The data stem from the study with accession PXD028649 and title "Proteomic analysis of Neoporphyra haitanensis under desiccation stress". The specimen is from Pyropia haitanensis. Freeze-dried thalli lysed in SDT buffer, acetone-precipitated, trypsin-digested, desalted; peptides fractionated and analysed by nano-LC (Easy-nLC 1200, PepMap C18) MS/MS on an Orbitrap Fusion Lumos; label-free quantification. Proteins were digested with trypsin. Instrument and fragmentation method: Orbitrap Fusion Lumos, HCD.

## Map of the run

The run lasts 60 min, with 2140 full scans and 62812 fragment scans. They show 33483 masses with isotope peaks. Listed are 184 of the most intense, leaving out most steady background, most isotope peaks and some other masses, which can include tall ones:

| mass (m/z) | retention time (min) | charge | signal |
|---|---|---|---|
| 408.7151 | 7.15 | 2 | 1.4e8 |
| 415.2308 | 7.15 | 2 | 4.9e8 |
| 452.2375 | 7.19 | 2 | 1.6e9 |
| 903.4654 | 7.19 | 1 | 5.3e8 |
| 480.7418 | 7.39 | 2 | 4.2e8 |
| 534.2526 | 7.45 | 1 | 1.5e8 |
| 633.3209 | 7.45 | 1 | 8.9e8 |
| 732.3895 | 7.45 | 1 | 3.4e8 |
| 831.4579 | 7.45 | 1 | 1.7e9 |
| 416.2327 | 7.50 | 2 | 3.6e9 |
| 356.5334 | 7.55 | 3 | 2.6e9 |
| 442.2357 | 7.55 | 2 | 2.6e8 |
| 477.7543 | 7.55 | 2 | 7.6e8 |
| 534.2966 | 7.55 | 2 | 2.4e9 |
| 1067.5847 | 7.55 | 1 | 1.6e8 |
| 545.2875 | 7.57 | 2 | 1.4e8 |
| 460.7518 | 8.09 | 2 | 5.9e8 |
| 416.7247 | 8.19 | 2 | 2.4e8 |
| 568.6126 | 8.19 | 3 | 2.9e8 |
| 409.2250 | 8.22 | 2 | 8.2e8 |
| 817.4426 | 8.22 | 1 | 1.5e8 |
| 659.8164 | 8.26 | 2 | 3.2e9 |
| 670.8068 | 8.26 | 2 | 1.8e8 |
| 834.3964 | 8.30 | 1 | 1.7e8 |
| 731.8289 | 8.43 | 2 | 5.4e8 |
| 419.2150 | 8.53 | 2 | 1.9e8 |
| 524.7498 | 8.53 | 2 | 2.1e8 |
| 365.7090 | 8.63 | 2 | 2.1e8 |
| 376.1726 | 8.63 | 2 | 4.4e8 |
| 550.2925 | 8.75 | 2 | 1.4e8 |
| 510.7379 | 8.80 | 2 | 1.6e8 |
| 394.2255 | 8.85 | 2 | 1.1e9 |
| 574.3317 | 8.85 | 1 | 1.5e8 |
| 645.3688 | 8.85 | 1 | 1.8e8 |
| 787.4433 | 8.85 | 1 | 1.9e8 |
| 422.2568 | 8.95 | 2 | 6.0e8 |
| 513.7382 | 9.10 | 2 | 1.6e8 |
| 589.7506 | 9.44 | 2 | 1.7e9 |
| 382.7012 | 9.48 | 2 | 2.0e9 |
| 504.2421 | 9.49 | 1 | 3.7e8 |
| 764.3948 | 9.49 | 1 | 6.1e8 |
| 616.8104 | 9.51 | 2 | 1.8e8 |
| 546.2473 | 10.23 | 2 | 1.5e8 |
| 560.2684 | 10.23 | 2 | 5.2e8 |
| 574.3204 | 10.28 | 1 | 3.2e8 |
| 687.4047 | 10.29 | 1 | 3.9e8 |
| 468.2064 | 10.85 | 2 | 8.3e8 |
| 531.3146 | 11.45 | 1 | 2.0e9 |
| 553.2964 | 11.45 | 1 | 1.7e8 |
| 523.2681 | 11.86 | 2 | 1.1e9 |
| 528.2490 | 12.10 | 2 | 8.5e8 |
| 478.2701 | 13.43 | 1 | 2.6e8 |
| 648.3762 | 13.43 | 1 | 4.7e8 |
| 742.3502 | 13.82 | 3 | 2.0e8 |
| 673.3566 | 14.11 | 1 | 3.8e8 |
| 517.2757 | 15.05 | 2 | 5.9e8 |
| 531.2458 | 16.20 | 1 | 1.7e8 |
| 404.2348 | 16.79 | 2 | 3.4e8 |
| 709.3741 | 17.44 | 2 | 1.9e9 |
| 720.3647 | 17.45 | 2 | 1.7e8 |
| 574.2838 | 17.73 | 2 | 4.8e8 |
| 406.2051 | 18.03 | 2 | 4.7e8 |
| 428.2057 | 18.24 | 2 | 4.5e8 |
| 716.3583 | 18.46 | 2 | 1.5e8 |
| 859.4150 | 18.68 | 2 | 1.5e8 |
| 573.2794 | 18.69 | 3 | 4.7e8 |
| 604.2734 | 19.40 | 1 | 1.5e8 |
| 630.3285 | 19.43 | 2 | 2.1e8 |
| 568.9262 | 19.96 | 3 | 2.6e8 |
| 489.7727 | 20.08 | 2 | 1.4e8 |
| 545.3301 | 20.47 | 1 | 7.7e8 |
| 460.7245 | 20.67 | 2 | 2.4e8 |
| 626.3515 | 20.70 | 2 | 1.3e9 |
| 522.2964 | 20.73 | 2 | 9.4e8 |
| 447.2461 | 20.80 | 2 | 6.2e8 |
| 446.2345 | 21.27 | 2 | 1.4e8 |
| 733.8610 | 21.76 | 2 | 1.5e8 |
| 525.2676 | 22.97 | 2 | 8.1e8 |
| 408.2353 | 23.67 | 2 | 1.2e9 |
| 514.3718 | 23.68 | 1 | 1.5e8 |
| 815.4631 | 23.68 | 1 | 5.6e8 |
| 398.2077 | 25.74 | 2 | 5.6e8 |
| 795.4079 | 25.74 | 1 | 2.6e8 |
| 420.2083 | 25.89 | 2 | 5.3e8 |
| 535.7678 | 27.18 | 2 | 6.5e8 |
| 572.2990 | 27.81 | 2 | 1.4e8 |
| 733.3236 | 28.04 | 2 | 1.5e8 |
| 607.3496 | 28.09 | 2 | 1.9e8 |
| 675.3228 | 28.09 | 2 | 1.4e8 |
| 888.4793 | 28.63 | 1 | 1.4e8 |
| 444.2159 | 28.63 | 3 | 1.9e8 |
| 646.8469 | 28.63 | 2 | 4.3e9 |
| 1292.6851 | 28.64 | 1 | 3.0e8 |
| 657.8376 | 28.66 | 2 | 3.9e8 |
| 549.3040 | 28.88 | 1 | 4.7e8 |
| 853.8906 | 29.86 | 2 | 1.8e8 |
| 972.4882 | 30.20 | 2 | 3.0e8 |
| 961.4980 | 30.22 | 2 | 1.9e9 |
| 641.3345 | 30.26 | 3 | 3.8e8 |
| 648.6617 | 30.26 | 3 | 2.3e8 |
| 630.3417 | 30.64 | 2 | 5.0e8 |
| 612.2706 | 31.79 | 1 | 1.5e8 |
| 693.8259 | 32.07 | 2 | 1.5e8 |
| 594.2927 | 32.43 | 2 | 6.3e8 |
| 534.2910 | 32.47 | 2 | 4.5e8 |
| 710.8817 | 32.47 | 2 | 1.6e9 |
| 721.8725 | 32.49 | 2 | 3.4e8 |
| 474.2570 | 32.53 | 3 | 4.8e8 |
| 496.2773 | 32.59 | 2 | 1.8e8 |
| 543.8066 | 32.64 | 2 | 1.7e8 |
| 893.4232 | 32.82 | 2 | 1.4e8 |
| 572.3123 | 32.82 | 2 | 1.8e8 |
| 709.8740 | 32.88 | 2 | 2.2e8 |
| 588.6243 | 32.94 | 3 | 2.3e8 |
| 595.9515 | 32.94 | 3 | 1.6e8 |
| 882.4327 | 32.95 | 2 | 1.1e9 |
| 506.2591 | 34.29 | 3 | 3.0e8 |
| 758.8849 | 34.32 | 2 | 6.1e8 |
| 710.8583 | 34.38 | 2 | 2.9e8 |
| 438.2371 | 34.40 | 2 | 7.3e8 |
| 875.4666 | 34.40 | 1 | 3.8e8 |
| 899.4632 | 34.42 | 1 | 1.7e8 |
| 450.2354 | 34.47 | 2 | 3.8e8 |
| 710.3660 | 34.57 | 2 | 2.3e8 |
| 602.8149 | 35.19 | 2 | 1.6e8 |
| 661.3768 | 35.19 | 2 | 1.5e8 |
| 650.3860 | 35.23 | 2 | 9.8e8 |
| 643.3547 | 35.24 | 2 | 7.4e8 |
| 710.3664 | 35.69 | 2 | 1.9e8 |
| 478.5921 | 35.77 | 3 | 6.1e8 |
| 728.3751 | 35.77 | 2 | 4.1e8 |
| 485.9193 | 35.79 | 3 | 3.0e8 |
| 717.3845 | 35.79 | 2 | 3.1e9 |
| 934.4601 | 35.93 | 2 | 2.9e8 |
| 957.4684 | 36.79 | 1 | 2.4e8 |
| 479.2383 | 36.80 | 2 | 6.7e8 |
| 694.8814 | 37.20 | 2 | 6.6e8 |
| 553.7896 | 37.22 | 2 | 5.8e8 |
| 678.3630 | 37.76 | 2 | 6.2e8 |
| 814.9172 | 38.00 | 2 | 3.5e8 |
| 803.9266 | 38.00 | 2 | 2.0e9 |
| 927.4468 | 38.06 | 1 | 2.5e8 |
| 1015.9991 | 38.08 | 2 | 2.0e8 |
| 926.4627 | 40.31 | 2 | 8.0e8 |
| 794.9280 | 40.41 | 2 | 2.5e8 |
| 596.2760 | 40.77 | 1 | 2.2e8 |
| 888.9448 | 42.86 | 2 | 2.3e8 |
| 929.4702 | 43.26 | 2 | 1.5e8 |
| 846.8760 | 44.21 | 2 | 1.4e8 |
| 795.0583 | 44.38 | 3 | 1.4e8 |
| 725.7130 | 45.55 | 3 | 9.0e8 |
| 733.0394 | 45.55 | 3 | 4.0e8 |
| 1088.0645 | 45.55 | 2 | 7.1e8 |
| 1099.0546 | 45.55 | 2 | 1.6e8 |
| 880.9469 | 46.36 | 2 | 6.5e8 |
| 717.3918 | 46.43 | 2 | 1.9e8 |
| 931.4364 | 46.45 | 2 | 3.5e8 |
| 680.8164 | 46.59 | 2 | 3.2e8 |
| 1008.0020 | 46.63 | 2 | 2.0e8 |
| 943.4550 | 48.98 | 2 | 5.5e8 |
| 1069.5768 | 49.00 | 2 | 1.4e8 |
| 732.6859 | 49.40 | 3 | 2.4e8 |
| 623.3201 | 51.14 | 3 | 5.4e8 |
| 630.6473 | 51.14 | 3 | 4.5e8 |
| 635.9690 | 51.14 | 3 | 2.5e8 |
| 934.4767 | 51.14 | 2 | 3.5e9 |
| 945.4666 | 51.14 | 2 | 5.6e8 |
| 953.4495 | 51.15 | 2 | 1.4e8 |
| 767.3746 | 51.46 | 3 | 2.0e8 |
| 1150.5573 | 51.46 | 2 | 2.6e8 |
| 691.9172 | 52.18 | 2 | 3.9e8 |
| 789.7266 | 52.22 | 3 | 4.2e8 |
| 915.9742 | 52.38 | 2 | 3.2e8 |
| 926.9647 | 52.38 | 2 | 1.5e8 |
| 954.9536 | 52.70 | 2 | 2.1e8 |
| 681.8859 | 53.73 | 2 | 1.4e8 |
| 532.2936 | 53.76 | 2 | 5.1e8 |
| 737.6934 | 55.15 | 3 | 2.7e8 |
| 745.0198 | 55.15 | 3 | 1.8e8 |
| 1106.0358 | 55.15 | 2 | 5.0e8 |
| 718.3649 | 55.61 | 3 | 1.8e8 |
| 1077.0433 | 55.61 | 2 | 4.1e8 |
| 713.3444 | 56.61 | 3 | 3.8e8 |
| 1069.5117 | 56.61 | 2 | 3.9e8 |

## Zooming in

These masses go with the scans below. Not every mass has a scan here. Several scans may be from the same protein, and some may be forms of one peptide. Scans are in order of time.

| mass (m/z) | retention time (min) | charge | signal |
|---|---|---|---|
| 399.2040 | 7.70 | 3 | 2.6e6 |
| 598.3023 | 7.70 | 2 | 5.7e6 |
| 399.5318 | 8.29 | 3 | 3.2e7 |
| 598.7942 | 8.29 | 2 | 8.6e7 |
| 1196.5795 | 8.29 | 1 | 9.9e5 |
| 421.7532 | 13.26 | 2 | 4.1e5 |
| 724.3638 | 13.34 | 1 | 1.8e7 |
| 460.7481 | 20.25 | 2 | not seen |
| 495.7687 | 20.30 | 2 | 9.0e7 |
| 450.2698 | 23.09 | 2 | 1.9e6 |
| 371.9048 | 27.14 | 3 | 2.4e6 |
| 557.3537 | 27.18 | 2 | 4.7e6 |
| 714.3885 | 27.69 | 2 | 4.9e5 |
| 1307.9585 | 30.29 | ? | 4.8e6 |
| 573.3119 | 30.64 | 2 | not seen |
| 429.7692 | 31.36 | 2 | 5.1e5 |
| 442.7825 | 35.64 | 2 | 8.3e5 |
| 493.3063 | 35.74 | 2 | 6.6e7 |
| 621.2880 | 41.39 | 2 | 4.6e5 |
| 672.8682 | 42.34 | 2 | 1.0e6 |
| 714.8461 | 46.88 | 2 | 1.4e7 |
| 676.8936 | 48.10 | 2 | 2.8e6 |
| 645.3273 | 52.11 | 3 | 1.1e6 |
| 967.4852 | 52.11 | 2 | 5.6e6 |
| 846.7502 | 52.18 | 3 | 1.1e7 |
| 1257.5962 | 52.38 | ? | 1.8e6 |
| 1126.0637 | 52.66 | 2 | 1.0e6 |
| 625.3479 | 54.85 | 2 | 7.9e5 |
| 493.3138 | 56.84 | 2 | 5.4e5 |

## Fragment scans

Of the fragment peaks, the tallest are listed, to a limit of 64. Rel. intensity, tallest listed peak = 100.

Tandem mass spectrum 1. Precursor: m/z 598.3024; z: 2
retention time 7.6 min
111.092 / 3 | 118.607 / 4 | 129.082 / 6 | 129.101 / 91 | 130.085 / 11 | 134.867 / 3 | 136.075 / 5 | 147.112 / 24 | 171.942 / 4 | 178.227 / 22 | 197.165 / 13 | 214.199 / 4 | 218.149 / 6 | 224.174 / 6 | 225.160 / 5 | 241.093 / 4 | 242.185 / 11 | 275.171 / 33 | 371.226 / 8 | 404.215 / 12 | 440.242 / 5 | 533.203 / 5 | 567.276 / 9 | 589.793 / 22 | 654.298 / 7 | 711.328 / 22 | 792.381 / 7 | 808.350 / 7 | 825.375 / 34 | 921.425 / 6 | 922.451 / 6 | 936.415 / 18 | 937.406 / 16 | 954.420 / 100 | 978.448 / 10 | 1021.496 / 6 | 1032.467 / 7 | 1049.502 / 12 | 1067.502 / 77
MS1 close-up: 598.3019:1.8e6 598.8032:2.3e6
Marked peaks: y1-H2O (129.101), y1-NH3 (130.085), Y immonium (136.075), y1 (147.112), y2 (218.149), b2-H2O (224.174), b2-NH3 (225.160), b2 (242.185), y3 (275.171), b3 (371.226), y4 (404.215), y5 (567.276), parent-NH3++ (589.793), y6 (654.298), y7 (711.328), b7 (792.381), y8-NH3 (808.350), y8 (825.375), b8 (921.425), y9-H2O (936.415), y9-NH3 (937.406), y9 (954.420), b9 (978.448), a10 (1021.496), b10-NH3 (1032.467), b10 (1049.502), y10 (1067.502)
Putative peptide: KLENGSYEGAK (secure, 99%)
From: Uncharacterized protein (I4F81_011448, A0ACC3CFC2, Pyropia yezoensis)

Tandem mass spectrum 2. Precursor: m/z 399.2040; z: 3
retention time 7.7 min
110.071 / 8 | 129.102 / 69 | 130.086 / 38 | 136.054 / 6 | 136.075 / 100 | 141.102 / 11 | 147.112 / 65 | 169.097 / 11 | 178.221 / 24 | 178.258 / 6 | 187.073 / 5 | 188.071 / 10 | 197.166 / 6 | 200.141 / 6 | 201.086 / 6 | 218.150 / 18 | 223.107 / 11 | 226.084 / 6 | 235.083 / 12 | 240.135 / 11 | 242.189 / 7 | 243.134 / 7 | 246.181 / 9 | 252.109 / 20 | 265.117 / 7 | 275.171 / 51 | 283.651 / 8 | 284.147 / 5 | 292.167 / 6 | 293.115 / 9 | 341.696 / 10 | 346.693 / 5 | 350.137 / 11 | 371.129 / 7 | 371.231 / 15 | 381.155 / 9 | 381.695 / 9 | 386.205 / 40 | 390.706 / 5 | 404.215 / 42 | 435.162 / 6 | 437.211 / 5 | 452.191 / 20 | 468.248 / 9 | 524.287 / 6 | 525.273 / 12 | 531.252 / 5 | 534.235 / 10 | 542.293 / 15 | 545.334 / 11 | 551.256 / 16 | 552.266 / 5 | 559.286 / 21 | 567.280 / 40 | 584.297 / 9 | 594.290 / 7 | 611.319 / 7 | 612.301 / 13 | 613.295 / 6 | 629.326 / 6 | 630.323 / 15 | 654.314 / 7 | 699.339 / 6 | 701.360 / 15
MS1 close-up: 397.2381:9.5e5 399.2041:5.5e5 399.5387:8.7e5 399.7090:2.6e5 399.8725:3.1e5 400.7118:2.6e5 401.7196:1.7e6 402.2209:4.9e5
Same neutral mass as scan 1, in a different charge state and at about the same time. Recurring here: that scan's b2, b3, y1, y2, y3, y4 and y5.
Marked peaks: y1-H2O (129.102), y1-NH3 (130.086), Y immonium (136.075), y1 (147.112), internal EG (187.073), y2-H2O (200.141), y2 (218.150), b2 (242.189), internal LE (243.134), internal YE-CO (265.117), y3 (275.171), y5++ (284.147), internal YE (293.115), internal YEG (350.137), b3 (371.231), y4-H2O (386.205), y4 (404.215), b4-NH3 (468.248), b5-H2O (524.287), b5-NH3 (525.273), b5 (542.293), y5 (567.280), b6-H2O (611.319), b6-NH3 (612.301), b6 (629.326), y6 (654.314)
Putative peptide: KLENGSYEGAK (secure, 99%)
From: Uncharacterized protein (I4F81_011448, A0ACC3CFC2, Pyropia yezoensis)

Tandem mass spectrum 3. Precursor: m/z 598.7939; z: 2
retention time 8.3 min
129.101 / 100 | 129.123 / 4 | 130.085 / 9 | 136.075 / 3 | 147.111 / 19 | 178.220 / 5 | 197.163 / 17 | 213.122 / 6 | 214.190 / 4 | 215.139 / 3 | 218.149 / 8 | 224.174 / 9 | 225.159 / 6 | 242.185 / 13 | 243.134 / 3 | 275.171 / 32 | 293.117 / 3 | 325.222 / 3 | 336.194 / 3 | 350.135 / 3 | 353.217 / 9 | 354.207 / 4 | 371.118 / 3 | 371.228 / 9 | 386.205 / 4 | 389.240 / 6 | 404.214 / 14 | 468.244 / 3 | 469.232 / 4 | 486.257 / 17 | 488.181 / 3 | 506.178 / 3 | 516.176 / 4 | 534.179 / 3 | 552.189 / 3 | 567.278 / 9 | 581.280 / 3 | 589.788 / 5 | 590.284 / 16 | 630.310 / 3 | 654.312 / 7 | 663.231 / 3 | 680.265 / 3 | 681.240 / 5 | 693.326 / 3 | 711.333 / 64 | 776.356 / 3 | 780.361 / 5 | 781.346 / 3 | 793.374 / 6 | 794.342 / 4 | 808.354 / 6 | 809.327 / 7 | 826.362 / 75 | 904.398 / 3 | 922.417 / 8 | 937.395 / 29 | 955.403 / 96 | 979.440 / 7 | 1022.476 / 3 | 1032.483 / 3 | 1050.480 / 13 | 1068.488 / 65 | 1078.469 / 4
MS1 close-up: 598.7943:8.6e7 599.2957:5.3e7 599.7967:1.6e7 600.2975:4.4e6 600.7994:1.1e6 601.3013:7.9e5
Relative to scan 1, the neutral mass is about 0.98 Da heavier. Shared peaks include that scan's b3, y1, y2, y3, y4, y5, y6 and y7. Shifted by that mass: scan 1's b7 to 793.374, b8 to 922.417, b9 to 979.440, b10 to 1050.480, y8 to 826.362.
Marked peaks: y1-NH3 (130.085), Y immonium (136.075), y1 (147.111), a2 (214.190), internal LE-CO (215.139), y2 (218.149), b2-H2O (224.174), b2-NH3 (225.159), b2 (242.185), internal LE (243.134), y3 (275.171), internal YEG (350.135), b3-H2O (353.217), b3-NH3 (354.207), b3 (371.228), y4-H2O (386.205), y4 (404.214), b4-H2O (468.244), b4-NH3 (469.232), b4 (486.257), y5 (567.278), parent-H2O++ (589.788), parent-NH3++ (590.284), b6 (630.310), y6 (654.312), y7-H2O (693.326), y7 (711.333), b7-NH3 (776.356), b7 (793.374), y8-H2O (808.354), y8-NH3 (809.327), y8 (826.362), b8-H2O (904.398), b8 (922.417), y9-H2O (937.395), y9 (955.403), b9 (979.440), a10 (1022.476), b10 (1050.480), y10 (1068.488)
Putative peptide: KLEN[Deamidated]GSYEGAK (secure, 99%)
From: Uncharacterized protein (I4F81_011448, A0ACC3CFC2, Pyropia yezoensis)

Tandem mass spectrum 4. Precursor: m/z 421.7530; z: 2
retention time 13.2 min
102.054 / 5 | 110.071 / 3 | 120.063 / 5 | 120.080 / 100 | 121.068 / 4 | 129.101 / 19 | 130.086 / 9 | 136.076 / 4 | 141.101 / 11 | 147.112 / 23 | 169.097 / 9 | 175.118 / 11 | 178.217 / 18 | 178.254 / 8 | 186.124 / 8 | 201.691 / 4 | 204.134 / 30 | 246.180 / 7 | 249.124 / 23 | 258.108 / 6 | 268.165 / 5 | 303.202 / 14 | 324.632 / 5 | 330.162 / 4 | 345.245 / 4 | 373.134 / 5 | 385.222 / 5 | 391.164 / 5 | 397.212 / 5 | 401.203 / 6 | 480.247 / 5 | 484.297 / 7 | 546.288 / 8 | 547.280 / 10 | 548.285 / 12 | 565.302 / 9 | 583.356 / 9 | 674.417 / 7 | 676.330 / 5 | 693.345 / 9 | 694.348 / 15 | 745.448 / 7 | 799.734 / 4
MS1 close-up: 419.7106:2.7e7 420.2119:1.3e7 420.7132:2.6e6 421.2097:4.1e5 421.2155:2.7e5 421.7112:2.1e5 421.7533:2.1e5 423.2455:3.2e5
Marked peaks: E immonium (102.054), y1-H2O (129.101), y1-NH3 (130.086), a2 (141.101), y1 (147.112), b2 (169.097), y2 (246.180), b3 (268.165), y3 (345.245), b4 (397.212), b5-H2O (480.247), y6 (674.417), y7 (745.448)
Putative peptide: PAVETVVK (secure, 99%)
From: Uncharacterized protein (I4F81_005769, A0ACC3C098, Pyropia yezoensis)

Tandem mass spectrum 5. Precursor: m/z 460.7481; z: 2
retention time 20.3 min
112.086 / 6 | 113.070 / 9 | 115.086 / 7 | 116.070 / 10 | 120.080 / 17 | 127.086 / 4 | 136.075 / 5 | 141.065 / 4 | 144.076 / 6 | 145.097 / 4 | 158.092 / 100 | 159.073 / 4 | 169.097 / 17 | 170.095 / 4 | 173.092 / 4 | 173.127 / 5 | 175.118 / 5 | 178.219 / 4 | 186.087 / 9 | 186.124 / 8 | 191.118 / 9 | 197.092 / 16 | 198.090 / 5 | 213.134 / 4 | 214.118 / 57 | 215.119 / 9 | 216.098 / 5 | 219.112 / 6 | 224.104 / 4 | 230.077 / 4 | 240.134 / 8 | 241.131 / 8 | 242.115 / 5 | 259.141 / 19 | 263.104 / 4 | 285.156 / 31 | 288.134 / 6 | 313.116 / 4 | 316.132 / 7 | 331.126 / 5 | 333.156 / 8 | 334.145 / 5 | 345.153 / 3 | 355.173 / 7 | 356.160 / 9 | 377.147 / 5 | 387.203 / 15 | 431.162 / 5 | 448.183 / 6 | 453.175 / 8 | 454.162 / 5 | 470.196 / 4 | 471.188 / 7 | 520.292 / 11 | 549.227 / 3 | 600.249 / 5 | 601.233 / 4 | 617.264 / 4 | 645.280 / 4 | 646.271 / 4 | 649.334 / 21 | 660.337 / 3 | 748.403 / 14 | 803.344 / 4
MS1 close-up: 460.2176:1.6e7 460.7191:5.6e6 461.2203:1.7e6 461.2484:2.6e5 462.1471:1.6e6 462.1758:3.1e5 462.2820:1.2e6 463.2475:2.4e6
Marked peaks: R-NH3 immonium (112.086), a2 (145.097), y1-NH3 (158.092), b2 (173.092), y1 (175.118), y4 (520.292), y5 (649.334), y6 (748.403)
Putative peptide: ATVEMTIR (uncertain, 60%)
From: Uncharacterized protein (I4F81_009712, A0ACC3CAT4, Pyropia yezoensis), if the peptide is right

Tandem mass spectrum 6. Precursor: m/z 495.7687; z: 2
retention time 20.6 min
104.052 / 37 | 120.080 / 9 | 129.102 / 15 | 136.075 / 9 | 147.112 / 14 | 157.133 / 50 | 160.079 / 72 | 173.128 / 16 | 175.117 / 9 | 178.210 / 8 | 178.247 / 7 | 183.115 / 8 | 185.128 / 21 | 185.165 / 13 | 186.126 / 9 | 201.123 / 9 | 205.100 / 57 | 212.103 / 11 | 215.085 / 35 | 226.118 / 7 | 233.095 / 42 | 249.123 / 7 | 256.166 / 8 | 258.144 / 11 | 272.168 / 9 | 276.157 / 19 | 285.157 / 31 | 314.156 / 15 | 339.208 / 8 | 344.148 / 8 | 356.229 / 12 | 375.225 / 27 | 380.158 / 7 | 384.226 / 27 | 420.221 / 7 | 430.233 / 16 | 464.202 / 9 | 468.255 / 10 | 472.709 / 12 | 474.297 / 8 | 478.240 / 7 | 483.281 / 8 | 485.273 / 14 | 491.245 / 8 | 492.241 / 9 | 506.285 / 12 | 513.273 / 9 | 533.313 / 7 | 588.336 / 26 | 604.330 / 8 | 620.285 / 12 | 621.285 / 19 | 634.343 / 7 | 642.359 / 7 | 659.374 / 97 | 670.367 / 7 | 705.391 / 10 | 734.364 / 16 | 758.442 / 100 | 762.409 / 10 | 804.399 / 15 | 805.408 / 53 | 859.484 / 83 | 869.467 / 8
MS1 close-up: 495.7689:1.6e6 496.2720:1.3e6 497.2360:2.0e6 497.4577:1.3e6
Marked peaks: M immonium (104.052), y1-H2O (129.102), y1 (147.112), internal TV-CO (173.128), internal TV (201.123), a2 (205.100), b2-H2O (215.085), b2 (233.095), y2-H2O (258.144), y2 (276.157), internal VAN (285.157), b3-H2O (314.156), y3 (375.225), internal VANV (384.226), y4 (474.297), y5 (588.336), y6 (659.374), y7 (758.442), y8 (859.484)
Putative peptide: MTVANVVEK (secure, 99%)
From: Uncharacterized protein (I4F81_011448, A0ACC3CFC2, Pyropia yezoensis)

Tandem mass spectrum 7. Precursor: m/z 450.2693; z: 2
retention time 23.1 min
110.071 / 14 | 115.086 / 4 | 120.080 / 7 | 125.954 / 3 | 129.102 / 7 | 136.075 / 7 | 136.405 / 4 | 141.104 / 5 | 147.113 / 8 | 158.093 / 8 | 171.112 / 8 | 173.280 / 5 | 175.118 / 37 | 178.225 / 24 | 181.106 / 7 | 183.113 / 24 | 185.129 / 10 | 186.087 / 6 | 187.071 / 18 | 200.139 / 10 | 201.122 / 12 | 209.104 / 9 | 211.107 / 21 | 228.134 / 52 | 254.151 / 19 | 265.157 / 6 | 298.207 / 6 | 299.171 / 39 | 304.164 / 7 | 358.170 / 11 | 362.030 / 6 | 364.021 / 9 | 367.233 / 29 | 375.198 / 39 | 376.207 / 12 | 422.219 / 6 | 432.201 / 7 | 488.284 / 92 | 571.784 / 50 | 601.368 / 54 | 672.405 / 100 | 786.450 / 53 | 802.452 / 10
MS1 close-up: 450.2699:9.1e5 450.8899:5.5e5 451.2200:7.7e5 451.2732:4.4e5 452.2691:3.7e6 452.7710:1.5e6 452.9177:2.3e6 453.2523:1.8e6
Marked peaks: y1-NH3 (158.093), y1 (175.118), internal AL (185.129), internal NA (186.087), a2 (200.139), b2-NH3 (211.107), b2 (228.134), b3 (299.171), y2 (304.164), y3-NH3 (358.170), y3 (375.198), y4 (488.284), y5 (601.368), y6 (672.405), y7 (786.450)
Putative peptide: LNALIAER (secure, 99%)
From: Uncharacterized protein (I4F81_009712, A0ACC3CAT4, Pyropia yezoensis)

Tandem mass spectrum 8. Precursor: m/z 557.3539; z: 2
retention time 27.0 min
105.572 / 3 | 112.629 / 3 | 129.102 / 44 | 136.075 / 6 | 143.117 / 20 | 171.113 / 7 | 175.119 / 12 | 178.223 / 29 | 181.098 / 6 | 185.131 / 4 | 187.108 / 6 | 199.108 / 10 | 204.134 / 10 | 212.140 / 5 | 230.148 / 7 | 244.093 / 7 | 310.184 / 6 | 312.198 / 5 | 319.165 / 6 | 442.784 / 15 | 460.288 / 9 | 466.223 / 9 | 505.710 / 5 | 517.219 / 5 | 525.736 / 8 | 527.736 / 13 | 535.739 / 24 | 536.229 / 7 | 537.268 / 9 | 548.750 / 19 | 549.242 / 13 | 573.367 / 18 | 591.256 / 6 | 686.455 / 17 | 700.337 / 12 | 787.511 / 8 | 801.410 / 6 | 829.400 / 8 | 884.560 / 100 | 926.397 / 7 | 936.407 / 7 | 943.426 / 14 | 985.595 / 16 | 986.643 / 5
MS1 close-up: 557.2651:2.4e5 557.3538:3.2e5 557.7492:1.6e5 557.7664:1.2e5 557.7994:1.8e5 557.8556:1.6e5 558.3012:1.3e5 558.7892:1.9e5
Marked peaks: y1 (175.119), b2-H2O (212.140), b2 (230.148), y8++ (442.784), y4 (460.288), y5 (573.367), y6 (686.455), y7 (787.511), y8 (884.560), y9 (985.595)
Putative peptide: KTPTIIALTR (secure, 99%)
From: Uncharacterized protein (I4F81_011448, A0ACC3CFC2, Pyropia yezoensis)

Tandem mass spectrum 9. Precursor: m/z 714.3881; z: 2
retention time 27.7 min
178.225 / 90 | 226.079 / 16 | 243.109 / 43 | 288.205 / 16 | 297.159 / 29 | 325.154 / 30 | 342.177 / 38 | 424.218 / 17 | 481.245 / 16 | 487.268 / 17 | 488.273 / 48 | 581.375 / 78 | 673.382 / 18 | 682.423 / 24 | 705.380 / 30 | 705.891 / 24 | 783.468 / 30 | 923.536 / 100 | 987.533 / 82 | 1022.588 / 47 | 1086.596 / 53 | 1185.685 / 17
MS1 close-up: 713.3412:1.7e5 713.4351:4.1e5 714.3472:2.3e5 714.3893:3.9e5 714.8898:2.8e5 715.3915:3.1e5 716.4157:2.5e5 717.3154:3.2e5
Marked peaks: b2-NH3 (226.079), b2 (243.109), y2 (288.205), b3-NH3 (325.154), b3 (342.177), b4-NH3 (424.218), b5-NH3 (481.245), y5 (581.375), y6 (682.423), parent-H2O++ (705.380), y7 (783.468), y9-CH4SO (923.536), y9 (987.533), y10 (1086.596)
Putative peptide: QNVVGM[Oxidation]TTPPVLR (secure, 99%)
From: Uncharacterized protein (I4F81_005175, A0ACC3BXH8, Pyropia yezoensis)

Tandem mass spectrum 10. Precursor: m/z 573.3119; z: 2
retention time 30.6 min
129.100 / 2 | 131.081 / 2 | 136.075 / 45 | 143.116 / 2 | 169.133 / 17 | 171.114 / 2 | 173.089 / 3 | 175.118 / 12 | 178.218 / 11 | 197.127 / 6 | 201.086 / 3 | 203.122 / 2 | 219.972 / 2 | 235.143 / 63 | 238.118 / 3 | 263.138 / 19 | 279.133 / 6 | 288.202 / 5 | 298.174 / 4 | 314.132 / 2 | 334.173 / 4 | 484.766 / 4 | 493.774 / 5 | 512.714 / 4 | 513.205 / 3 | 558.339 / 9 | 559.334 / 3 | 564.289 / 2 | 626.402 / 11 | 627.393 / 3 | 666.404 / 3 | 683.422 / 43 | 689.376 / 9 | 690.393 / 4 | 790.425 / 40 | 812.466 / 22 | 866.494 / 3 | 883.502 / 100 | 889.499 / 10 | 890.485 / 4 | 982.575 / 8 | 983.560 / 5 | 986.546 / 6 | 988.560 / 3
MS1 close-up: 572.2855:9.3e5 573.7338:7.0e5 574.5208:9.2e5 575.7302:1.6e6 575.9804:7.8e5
Marked peaks: a2 (131.081), y1 (175.118), b3-H2O (238.118), y2 (288.202), internal TPV (298.174), y9-H2O++ (484.766), y9++ (493.774), y5 (558.339), parent-NH3++ (564.289), y6 (689.376), y7 (790.425), y8 (889.499), y9 (986.546)
Putative peptide: GTPVTMGNVLR selected as M+1 (secure, 99%)
From: Uncharacterized protein (I4F81_004163, A0ACC3BUL9, Pyropia yezoensis)

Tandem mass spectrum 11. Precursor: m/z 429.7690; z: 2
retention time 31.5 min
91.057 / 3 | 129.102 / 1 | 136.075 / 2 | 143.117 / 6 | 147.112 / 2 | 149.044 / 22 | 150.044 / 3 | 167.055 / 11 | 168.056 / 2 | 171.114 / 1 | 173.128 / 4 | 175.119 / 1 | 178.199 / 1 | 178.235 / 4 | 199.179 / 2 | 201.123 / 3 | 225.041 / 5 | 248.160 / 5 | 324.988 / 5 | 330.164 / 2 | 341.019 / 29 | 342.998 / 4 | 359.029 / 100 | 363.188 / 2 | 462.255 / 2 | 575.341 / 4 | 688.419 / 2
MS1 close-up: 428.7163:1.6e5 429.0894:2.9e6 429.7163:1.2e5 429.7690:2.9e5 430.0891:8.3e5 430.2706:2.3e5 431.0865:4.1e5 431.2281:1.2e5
Marked peaks: y1-H2O (129.102), a2 (143.117), y1 (147.112), b2 (171.114), y2 (248.160), y3 (363.188), y4 (462.255), y5 (575.341), y6 (688.419)
Putative peptide: GLILVDTK (probable, 90%)
From: Uncharacterized protein (I4F81_010944, A0ACC3CE50, Pyropia yezoensis)

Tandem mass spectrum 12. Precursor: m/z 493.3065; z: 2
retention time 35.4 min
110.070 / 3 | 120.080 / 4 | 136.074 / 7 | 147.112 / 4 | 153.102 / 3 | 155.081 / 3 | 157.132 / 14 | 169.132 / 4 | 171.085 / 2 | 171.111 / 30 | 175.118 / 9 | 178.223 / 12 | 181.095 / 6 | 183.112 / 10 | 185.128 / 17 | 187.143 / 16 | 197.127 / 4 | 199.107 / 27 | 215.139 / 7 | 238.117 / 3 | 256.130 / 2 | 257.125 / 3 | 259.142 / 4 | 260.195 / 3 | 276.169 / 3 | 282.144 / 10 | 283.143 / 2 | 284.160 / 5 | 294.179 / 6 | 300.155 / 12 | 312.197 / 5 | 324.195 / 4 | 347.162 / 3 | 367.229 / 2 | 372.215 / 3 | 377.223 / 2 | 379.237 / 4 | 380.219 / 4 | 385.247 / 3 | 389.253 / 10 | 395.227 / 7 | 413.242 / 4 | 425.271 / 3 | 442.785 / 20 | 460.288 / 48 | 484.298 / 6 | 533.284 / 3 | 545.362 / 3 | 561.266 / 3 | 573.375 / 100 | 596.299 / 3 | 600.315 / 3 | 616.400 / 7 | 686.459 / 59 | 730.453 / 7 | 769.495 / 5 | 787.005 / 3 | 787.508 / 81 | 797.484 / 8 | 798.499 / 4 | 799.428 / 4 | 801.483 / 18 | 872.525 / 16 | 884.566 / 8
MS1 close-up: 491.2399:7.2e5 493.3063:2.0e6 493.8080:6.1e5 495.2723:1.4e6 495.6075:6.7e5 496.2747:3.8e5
Relative to scan 8, the neutral mass is about 128.09 Da lighter. Recurring here: that scan's y1, y4, y5, y6, y7, y8 and y8++.
Marked peaks: a2 (171.111), y1 (175.118), b2-H2O (181.095), internal IA (185.128), internal TI-H2O (197.127), b2 (199.107), internal TI (215.139), y2-NH3 (259.142), y2 (276.169), b3-H2O (282.144), b3 (300.155), y7-H2O++ (385.247), y3 (389.253), b4-H2O (395.227), b4 (413.242), y8++ (442.785), y4 (460.288), parent-H2O++ (484.298), y5 (573.375), y6 (686.459), y7-H2O (769.495), y7 (787.508), y8 (884.566)
Putative peptide: TPTIIALTR (secure, 99%)
From: Uncharacterized protein (I4F81_011448, A0ACC3CFC2, Pyropia yezoensis)

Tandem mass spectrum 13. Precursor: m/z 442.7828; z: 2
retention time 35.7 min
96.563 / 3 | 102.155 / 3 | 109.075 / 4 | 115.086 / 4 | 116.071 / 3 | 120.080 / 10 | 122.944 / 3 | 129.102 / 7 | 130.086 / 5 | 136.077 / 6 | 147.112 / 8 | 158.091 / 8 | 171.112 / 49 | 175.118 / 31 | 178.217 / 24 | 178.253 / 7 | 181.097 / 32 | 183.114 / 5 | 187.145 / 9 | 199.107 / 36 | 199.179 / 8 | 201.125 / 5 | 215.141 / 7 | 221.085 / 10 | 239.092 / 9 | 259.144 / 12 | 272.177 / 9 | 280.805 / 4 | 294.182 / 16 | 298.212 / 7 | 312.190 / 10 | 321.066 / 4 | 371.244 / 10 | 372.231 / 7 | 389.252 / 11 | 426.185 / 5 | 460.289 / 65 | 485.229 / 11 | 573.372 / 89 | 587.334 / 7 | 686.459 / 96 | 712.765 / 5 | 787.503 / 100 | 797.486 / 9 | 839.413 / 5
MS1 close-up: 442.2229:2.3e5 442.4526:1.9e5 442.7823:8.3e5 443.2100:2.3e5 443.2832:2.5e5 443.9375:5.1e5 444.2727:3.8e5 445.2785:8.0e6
Against scan 12, the neutral mass is about 101.05 Da lighter. Recurring here: scan 12's y1, y3, y4, y5, y6 and y7. Moved by the same mass: scan 12's b3 to 199.107 (b2 here), b4 to 312.190 (b3 here).
Marked peaks: y1-NH3 (158.091), a2 (171.112), y1 (175.118), b2-H2O (181.097), internal TI-CO (187.145), b2 (199.107), internal TI (215.141), y2-NH3 (259.144), b3-H2O (294.182), internal IIA (298.212), b3 (312.190), y3-H2O (371.244), y3-NH3 (372.231), y3 (389.252), y4 (460.289), y5 (573.372), y6 (686.459), y7 (787.503)
Putative peptide: PTIIALTR (secure, 99%)
From: Uncharacterized protein (I4F81_011448, A0ACC3CFC2, Pyropia yezoensis)

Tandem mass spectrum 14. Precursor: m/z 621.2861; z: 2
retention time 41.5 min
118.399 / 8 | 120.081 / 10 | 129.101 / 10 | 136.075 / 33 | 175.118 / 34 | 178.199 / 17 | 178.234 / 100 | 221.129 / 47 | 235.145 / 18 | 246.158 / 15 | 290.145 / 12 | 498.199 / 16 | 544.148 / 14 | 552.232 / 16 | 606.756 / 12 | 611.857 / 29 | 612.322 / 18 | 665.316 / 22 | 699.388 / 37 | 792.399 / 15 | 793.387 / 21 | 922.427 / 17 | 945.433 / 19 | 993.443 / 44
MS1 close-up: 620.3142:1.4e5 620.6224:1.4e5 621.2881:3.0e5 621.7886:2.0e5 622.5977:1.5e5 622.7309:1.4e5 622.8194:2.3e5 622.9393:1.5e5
Marked peaks: F immonium (120.081), y1 (175.118), a2 (221.129), y2 (290.145), y4 (552.232), y5 (665.316), y7 (922.427), y8 (993.443)
Putative peptide: TFAEQLMMDR (secure, 99%)
From: Uncharacterized protein (I4F81_004163, A0ACC3BUL9, Pyropia yezoensis)

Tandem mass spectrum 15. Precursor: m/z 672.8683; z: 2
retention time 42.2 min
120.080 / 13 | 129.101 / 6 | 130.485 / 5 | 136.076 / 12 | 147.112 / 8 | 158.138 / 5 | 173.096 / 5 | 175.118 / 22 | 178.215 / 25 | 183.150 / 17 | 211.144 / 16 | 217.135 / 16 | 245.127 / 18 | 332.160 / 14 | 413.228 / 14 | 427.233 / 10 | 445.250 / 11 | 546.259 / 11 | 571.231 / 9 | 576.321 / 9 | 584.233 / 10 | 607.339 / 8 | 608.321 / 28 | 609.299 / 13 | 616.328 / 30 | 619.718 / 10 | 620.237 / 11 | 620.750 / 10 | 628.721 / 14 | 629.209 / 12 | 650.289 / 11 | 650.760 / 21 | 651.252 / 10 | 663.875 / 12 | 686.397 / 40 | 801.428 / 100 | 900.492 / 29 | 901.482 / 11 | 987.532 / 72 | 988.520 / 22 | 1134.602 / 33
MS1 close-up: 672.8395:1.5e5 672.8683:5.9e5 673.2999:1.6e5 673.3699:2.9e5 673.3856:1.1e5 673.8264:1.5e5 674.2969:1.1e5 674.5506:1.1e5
Marked peaks: F immonium (120.080), y1 (175.118), a2 (183.150), b2 (211.144), b4-H2O (427.233), b4 (445.250), internal PFSVN[Deamidated] (546.259), y12++ (616.328), parent-H2O++ (663.875), y7 (686.397), y8 (801.428), b9 (900.492), y10 (987.532), y11 (1134.602)
Putative peptide: LPFSVN[Deamidated]GALAQAR (secure, 99%)
From: Uncharacterized protein (I4F81_009712, A0ACC3CAT4, Pyropia yezoensis)

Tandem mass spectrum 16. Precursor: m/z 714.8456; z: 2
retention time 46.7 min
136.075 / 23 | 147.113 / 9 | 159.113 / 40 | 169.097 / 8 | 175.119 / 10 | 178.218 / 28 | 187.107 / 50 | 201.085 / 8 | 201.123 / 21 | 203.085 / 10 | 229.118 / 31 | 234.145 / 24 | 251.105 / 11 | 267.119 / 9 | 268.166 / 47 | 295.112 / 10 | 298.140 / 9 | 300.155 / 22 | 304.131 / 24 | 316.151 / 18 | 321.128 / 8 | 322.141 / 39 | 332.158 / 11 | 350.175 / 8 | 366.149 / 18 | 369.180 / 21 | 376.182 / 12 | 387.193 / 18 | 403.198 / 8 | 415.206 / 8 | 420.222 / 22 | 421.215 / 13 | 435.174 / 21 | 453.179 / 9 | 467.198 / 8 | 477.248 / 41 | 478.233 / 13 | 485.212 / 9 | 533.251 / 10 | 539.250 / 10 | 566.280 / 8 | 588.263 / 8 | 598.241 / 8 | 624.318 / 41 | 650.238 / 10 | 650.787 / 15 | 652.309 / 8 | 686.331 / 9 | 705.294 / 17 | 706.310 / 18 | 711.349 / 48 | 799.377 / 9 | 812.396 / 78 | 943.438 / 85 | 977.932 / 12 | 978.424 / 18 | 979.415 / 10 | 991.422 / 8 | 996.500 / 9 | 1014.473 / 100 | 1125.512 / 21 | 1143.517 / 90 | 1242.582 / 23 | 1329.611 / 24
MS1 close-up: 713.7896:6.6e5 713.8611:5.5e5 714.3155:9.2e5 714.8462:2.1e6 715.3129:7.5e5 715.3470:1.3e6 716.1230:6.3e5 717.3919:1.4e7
Marked peaks: y1 (147.113), a2 (159.113), b2-H2O (169.097), b2 (187.107), internal EA (201.085), y2-NH3 (201.123), internal AM (203.085), internal VE (229.118), b3-H2O (268.166), internal SVE-H2O (298.140), internal VEA (300.155), internal AMT (304.131), internal SVE (316.151), y3-NH3 (403.198), y3 (420.222), internal MTSF (467.198), y4 (477.248), y5 (624.318), y6 (711.349), y7 (812.396), y8 (943.438), y9 (1014.473), y10-H2O (1125.512), y10 (1143.517), y11 (1242.582), y12 (1329.611)
Putative peptide: VSVEAMTSFGW[Oxidation]AK (secure, 99%)
From: Uncharacterized protein (I4F81_011448, A0ACC3CFC2, Pyropia yezoensis)

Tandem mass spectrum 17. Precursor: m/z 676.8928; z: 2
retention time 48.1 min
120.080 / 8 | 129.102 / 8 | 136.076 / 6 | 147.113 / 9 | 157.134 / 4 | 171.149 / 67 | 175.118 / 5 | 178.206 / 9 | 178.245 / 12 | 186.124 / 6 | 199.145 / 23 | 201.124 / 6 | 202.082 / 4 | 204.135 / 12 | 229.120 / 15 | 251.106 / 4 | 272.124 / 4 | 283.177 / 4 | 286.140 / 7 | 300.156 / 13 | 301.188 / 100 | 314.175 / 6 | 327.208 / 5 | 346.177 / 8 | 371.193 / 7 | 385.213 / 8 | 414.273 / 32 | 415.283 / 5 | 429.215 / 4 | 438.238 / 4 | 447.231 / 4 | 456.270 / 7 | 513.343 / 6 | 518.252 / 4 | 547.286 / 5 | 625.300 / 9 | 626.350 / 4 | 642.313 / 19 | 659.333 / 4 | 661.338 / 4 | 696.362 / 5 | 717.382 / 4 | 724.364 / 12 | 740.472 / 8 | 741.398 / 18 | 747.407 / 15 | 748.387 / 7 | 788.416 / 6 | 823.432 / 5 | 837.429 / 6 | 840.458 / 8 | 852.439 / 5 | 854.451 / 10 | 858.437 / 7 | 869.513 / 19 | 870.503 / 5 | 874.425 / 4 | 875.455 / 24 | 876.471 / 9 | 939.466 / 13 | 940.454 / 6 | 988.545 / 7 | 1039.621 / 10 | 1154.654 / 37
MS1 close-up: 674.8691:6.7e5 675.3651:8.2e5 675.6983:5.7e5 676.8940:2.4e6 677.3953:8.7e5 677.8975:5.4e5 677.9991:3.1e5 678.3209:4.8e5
Marked peaks: y1-H2O (129.102), y1 (147.113), a2 (171.149), y2-H2O (186.124), b2 (199.145), y2 (204.135), internal VDG (272.124), y3-H2O (283.177), internal DGL (286.140), internal GLE (300.156), y3 (301.188), b3 (314.175), b4 (371.193), y4 (414.273), y5 (513.343), y7 (740.472), b8-NH3 (823.432), b8 (840.458), y8 (869.513), y10 (1039.621), y11 (1154.654)
Putative peptide: VVDGLENLVLPGK (secure, 99%)
From: Uncharacterized protein (I4F81_009712, A0ACC3CAT4, Pyropia yezoensis)

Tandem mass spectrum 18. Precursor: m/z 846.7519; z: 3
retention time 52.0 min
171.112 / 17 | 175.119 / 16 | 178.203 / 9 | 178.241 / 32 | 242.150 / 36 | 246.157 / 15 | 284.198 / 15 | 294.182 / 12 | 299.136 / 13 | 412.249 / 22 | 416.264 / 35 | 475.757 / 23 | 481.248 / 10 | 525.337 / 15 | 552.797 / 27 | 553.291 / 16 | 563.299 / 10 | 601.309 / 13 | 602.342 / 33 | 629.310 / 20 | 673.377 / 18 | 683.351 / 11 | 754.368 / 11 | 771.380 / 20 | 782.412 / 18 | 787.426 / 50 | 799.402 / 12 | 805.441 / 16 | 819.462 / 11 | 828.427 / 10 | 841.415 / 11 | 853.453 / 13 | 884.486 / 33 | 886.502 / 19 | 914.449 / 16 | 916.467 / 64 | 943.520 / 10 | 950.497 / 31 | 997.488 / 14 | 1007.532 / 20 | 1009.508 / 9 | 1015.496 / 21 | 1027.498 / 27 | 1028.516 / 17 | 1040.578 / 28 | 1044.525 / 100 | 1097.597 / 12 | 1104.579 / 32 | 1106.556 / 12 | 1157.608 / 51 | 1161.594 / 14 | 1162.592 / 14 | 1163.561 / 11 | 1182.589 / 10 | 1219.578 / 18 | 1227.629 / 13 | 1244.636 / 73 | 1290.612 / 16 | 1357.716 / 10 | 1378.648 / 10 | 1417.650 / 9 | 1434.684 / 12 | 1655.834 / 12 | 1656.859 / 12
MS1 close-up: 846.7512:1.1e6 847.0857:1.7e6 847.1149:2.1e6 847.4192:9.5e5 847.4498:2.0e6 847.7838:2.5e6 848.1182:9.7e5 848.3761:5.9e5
Marked peaks: none
Putative peptide: unidentified

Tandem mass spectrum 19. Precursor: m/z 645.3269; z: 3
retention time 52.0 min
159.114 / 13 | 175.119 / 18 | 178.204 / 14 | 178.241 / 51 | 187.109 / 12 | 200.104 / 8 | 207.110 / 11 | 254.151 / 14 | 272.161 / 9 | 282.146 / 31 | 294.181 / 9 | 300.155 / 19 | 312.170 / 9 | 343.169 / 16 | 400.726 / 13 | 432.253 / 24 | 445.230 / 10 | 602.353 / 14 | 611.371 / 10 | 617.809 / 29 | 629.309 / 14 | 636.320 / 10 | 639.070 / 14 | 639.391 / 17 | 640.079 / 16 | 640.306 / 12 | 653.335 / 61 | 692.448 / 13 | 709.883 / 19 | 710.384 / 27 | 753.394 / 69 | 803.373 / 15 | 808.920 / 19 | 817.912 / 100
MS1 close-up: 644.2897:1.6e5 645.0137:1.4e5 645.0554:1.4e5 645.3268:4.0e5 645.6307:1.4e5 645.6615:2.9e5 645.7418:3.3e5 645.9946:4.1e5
Marked peaks: internal SV-CO (159.114), y1 (175.119), internal SV (187.109), a3 (272.161), b3-H2O (282.146), b3 (300.155), y7++ (400.726), y4 (432.253), y11++ (617.809), b6 (629.309), y12++ (653.335), y13++ (709.883), y13++ isotope (710.384), y14++ (753.394), y15-H2O++ (808.920), y15++ (817.912)
Putative peptide: [Acetyl]-ASVESLAATFDRPDGTVR (probable, 90%)
From: Uncharacterized protein (I4F81_009582, A0ACC3CBA3, Pyropia yezoensis)

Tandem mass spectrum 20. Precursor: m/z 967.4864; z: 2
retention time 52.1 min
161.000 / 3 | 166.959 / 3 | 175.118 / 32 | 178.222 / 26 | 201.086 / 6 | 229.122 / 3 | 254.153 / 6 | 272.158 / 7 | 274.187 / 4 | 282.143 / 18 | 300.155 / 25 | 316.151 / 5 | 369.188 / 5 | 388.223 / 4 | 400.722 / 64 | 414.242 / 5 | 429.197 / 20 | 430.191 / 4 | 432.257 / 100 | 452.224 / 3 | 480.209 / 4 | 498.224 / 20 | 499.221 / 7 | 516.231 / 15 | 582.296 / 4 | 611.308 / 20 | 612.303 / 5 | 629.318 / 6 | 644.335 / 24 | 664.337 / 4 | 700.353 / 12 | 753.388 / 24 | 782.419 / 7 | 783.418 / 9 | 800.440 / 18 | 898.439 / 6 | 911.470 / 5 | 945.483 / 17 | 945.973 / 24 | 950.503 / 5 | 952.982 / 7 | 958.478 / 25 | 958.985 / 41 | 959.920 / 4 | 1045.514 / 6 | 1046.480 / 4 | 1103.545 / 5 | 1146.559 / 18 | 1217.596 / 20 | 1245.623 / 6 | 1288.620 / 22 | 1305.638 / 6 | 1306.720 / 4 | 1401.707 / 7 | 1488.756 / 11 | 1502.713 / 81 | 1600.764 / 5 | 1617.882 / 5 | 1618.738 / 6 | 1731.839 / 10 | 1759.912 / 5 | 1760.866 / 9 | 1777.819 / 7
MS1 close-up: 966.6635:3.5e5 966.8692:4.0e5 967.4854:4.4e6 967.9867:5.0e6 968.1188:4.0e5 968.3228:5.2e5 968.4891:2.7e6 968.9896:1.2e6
Same neutral mass as scan 19, at another charge and at about the same time. The peaks in common include that scan's b3, b6, y1, y4 and y14++.
Marked peaks: y1 (175.118), b2 (201.086), a3 (272.158), y2 (274.187), b3-H2O (282.143), b3 (300.155), internal SVE (316.151), internal DRP (369.188), y4-H2O (414.242), b4 (429.197), y4 (432.257), b5-H2O (498.224), b5 (516.231), y10++ (582.296), b6-H2O (611.308), b6 (629.318), y6 (644.335), b7 (700.353), y14++ (753.388), y7-H2O (782.419), y7-NH3 (783.418), y7 (800.440), y8-NH3 (898.439), parent-H2O++ (958.478), parent-NH3++ (958.985), y9-NH3 (1045.514), y10-NH3 (1146.559), y11-NH3 (1217.596), y12-NH3 (1288.620), y12 (1305.638), y13-NH3 (1401.707), y14-NH3 (1488.756), b14 (1502.713)
Putative peptide: [Acetyl]-ASVESLAATFDRPDGTVR (secure, 99%)
From: Uncharacterized protein (I4F81_009582, A0ACC3CBA3, Pyropia yezoensis)

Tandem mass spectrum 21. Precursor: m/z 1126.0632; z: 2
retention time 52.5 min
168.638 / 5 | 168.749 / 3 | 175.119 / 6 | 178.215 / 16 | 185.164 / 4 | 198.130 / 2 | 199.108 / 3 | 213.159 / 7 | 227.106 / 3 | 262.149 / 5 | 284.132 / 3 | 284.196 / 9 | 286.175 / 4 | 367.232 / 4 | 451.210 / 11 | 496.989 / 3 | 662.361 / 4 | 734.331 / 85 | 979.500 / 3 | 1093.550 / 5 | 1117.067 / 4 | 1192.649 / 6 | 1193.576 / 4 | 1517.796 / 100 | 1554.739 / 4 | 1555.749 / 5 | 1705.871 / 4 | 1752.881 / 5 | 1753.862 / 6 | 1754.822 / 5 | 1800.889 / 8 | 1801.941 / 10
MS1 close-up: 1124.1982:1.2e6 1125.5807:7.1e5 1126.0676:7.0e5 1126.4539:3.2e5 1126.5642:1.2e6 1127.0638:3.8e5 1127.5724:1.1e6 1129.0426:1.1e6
Marked peaks: y1 (175.119), y2 (262.149), b3 (451.210), b6 (734.331), y11 (1093.550), parent-H2O++ (1117.067), y12 (1192.649), y15 (1517.796), y18 (1800.889)
Putative peptide: MYRPADPVEVAAAYAVGVESR (probable, 90%)
From: Uncharacterized protein (I4F81_011448, A0ACC3CFC2, Pyropia yezoensis)

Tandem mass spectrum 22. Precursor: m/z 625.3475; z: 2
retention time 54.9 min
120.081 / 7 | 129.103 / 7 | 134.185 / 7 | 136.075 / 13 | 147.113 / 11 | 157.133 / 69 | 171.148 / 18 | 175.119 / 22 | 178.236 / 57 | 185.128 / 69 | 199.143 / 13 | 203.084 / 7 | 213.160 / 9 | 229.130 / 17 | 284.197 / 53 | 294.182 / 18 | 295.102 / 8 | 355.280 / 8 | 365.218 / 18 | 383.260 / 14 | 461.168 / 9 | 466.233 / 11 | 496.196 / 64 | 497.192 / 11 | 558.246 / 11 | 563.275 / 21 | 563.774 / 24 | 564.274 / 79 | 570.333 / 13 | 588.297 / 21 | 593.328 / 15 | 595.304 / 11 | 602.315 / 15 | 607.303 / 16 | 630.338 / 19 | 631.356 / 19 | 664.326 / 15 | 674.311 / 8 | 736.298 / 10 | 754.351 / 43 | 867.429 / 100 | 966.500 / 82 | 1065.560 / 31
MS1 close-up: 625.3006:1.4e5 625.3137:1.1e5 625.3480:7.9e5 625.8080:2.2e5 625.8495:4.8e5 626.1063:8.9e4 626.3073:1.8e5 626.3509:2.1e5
Marked peaks: F immonium (120.081), y1-H2O (129.103), y1 (147.113), a2 (157.133), internal VV-CO (171.148), b2 (185.128), internal VV (199.143), internal MA (203.084), internal LV (213.160), b3 (284.197), y2 (294.182), y3 (365.218), b4 (383.260), internal EEMA (461.168), y6 (754.351), y7 (867.429), y8 (966.500), y9 (1065.560)
Putative peptide: ALVVLEEMAFK (secure, 99%)
From: Uncharacterized protein (I4F81_004163, A0ACC3BUL9, Pyropia yezoensis)

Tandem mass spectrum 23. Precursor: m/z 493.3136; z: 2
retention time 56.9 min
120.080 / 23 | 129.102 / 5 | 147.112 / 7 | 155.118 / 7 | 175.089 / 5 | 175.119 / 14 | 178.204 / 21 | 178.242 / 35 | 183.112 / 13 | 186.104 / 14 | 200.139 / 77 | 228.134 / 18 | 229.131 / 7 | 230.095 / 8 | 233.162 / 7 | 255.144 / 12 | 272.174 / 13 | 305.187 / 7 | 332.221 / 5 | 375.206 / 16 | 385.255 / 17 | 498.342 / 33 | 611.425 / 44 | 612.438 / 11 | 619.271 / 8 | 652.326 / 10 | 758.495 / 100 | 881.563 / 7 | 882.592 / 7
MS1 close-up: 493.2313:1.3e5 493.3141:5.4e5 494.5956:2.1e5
Marked peaks: F immonium (120.080), y1 (175.119), a2 (200.139), b2 (228.134), y2-NH3 (255.144), y2 (272.174), b3 (375.206), y3 (385.255), y4 (498.342), y5 (611.425), y6 (758.495)
Putative peptide: NLFLLLPR (secure, 99%)
From: Uncharacterized protein (I4F81_004163, A0ACC3BUL9, Pyropia yezoensis)

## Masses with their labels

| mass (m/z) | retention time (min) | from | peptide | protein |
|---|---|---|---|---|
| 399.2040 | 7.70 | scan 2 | KLENGSYEGAK | Uncharacterized protein (A0ACC3CFC2) |
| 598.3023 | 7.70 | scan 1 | KLENGSYEGAK | Uncharacterized protein (A0ACC3CFC2) |
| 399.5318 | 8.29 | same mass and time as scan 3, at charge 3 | KLEN[Deamidated]GSYEGAK | Uncharacterized protein (A0ACC3CFC2) |
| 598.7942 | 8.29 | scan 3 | KLEN[Deamidated]GSYEGAK | Uncharacterized protein (A0ACC3CFC2) |
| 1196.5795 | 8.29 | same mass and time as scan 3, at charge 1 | KLEN[Deamidated]GSYEGAK | Uncharacterized protein (A0ACC3CFC2) |
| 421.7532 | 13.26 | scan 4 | PAVETVVK | Uncharacterized protein (A0ACC3C098) |
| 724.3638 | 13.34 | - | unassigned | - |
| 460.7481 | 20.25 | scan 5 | ATVEMTIR (uncertain) | Uncharacterized protein (A0ACC3CAT4), if the peptide is right |
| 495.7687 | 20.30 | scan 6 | MTVANVVEK | Uncharacterized protein (A0ACC3CFC2) |
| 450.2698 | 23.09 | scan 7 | LNALIAER | Uncharacterized protein (A0ACC3CAT4) |
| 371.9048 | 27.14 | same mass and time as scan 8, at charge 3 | KTPTIIALTR | Uncharacterized protein (A0ACC3CFC2) |
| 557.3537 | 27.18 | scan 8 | KTPTIIALTR | Uncharacterized protein (A0ACC3CFC2) |
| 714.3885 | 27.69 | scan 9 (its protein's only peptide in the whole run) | QNVVGM[Oxidation]TTPPVLR | Uncharacterized protein (A0ACC3BXH8) (rests on one peptide) |
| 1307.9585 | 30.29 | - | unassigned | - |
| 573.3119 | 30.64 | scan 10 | GTPVTMGNVLR selected as M+1 | Uncharacterized protein (A0ACC3BUL9) |
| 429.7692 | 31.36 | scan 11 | GLILVDTK | Uncharacterized protein (A0ACC3CE50) |
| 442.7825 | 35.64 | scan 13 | PTIIALTR | Uncharacterized protein (A0ACC3CFC2) |
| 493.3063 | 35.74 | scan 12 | TPTIIALTR | Uncharacterized protein (A0ACC3CFC2) |
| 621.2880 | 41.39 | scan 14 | TFAEQLMMDR | Uncharacterized protein (A0ACC3BUL9) |
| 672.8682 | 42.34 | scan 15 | LPFSVN[Deamidated]GALAQAR | Uncharacterized protein (A0ACC3CAT4) |
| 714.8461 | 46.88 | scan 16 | VSVEAMTSFGW[Oxidation]AK | Uncharacterized protein (A0ACC3CFC2) |
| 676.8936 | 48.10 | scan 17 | VVDGLENLVLPGK | Uncharacterized protein (A0ACC3CAT4) |
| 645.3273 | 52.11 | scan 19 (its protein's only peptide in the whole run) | [Acetyl]-ASVESLAATFDRPDGTVR | Uncharacterized protein (A0ACC3CBA3) (rests on one peptide) |
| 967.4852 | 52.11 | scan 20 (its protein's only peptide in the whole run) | [Acetyl]-ASVESLAATFDRPDGTVR | Uncharacterized protein (A0ACC3CBA3) (rests on one peptide) |
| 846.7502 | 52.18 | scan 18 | unassigned | - |
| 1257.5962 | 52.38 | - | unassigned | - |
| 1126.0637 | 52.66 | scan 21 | MYRPADPVEVAAAYAVGVESR | Uncharacterized protein (A0ACC3CFC2) |
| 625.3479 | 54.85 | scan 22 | ALVVLEEMAFK | Uncharacterized protein (A0ACC3BUL9) |
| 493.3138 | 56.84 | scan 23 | NLFLLLPR | Uncharacterized protein (A0ACC3BUL9) |

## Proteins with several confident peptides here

- Scans 1, 2, 3, 6, 8, 12, 13, 16 and 21: 7 peptides of Uncharacterized protein (I4F81_011448, A0ACC3CFC2, Pyropia yezoensis). These scans cover residues 562-592, 597-607, 683-695 and 721-729 of its 733 residues.
- Scans 7, 15 and 17: 3 peptides of Uncharacterized protein (I4F81_009712, A0ACC3CAT4, Pyropia yezoensis). These scans cover residues 217-224, 386-398 and 458-470 of its 473 residues. Scan 5 may belong here too.
- Scans 10, 14, 22 and 23: 4 peptides of Uncharacterized protein (I4F81_004163, A0ACC3BUL9, Pyropia yezoensis). These scans cover residues 118-128, 406-423 and 544-554 of its 597 residues.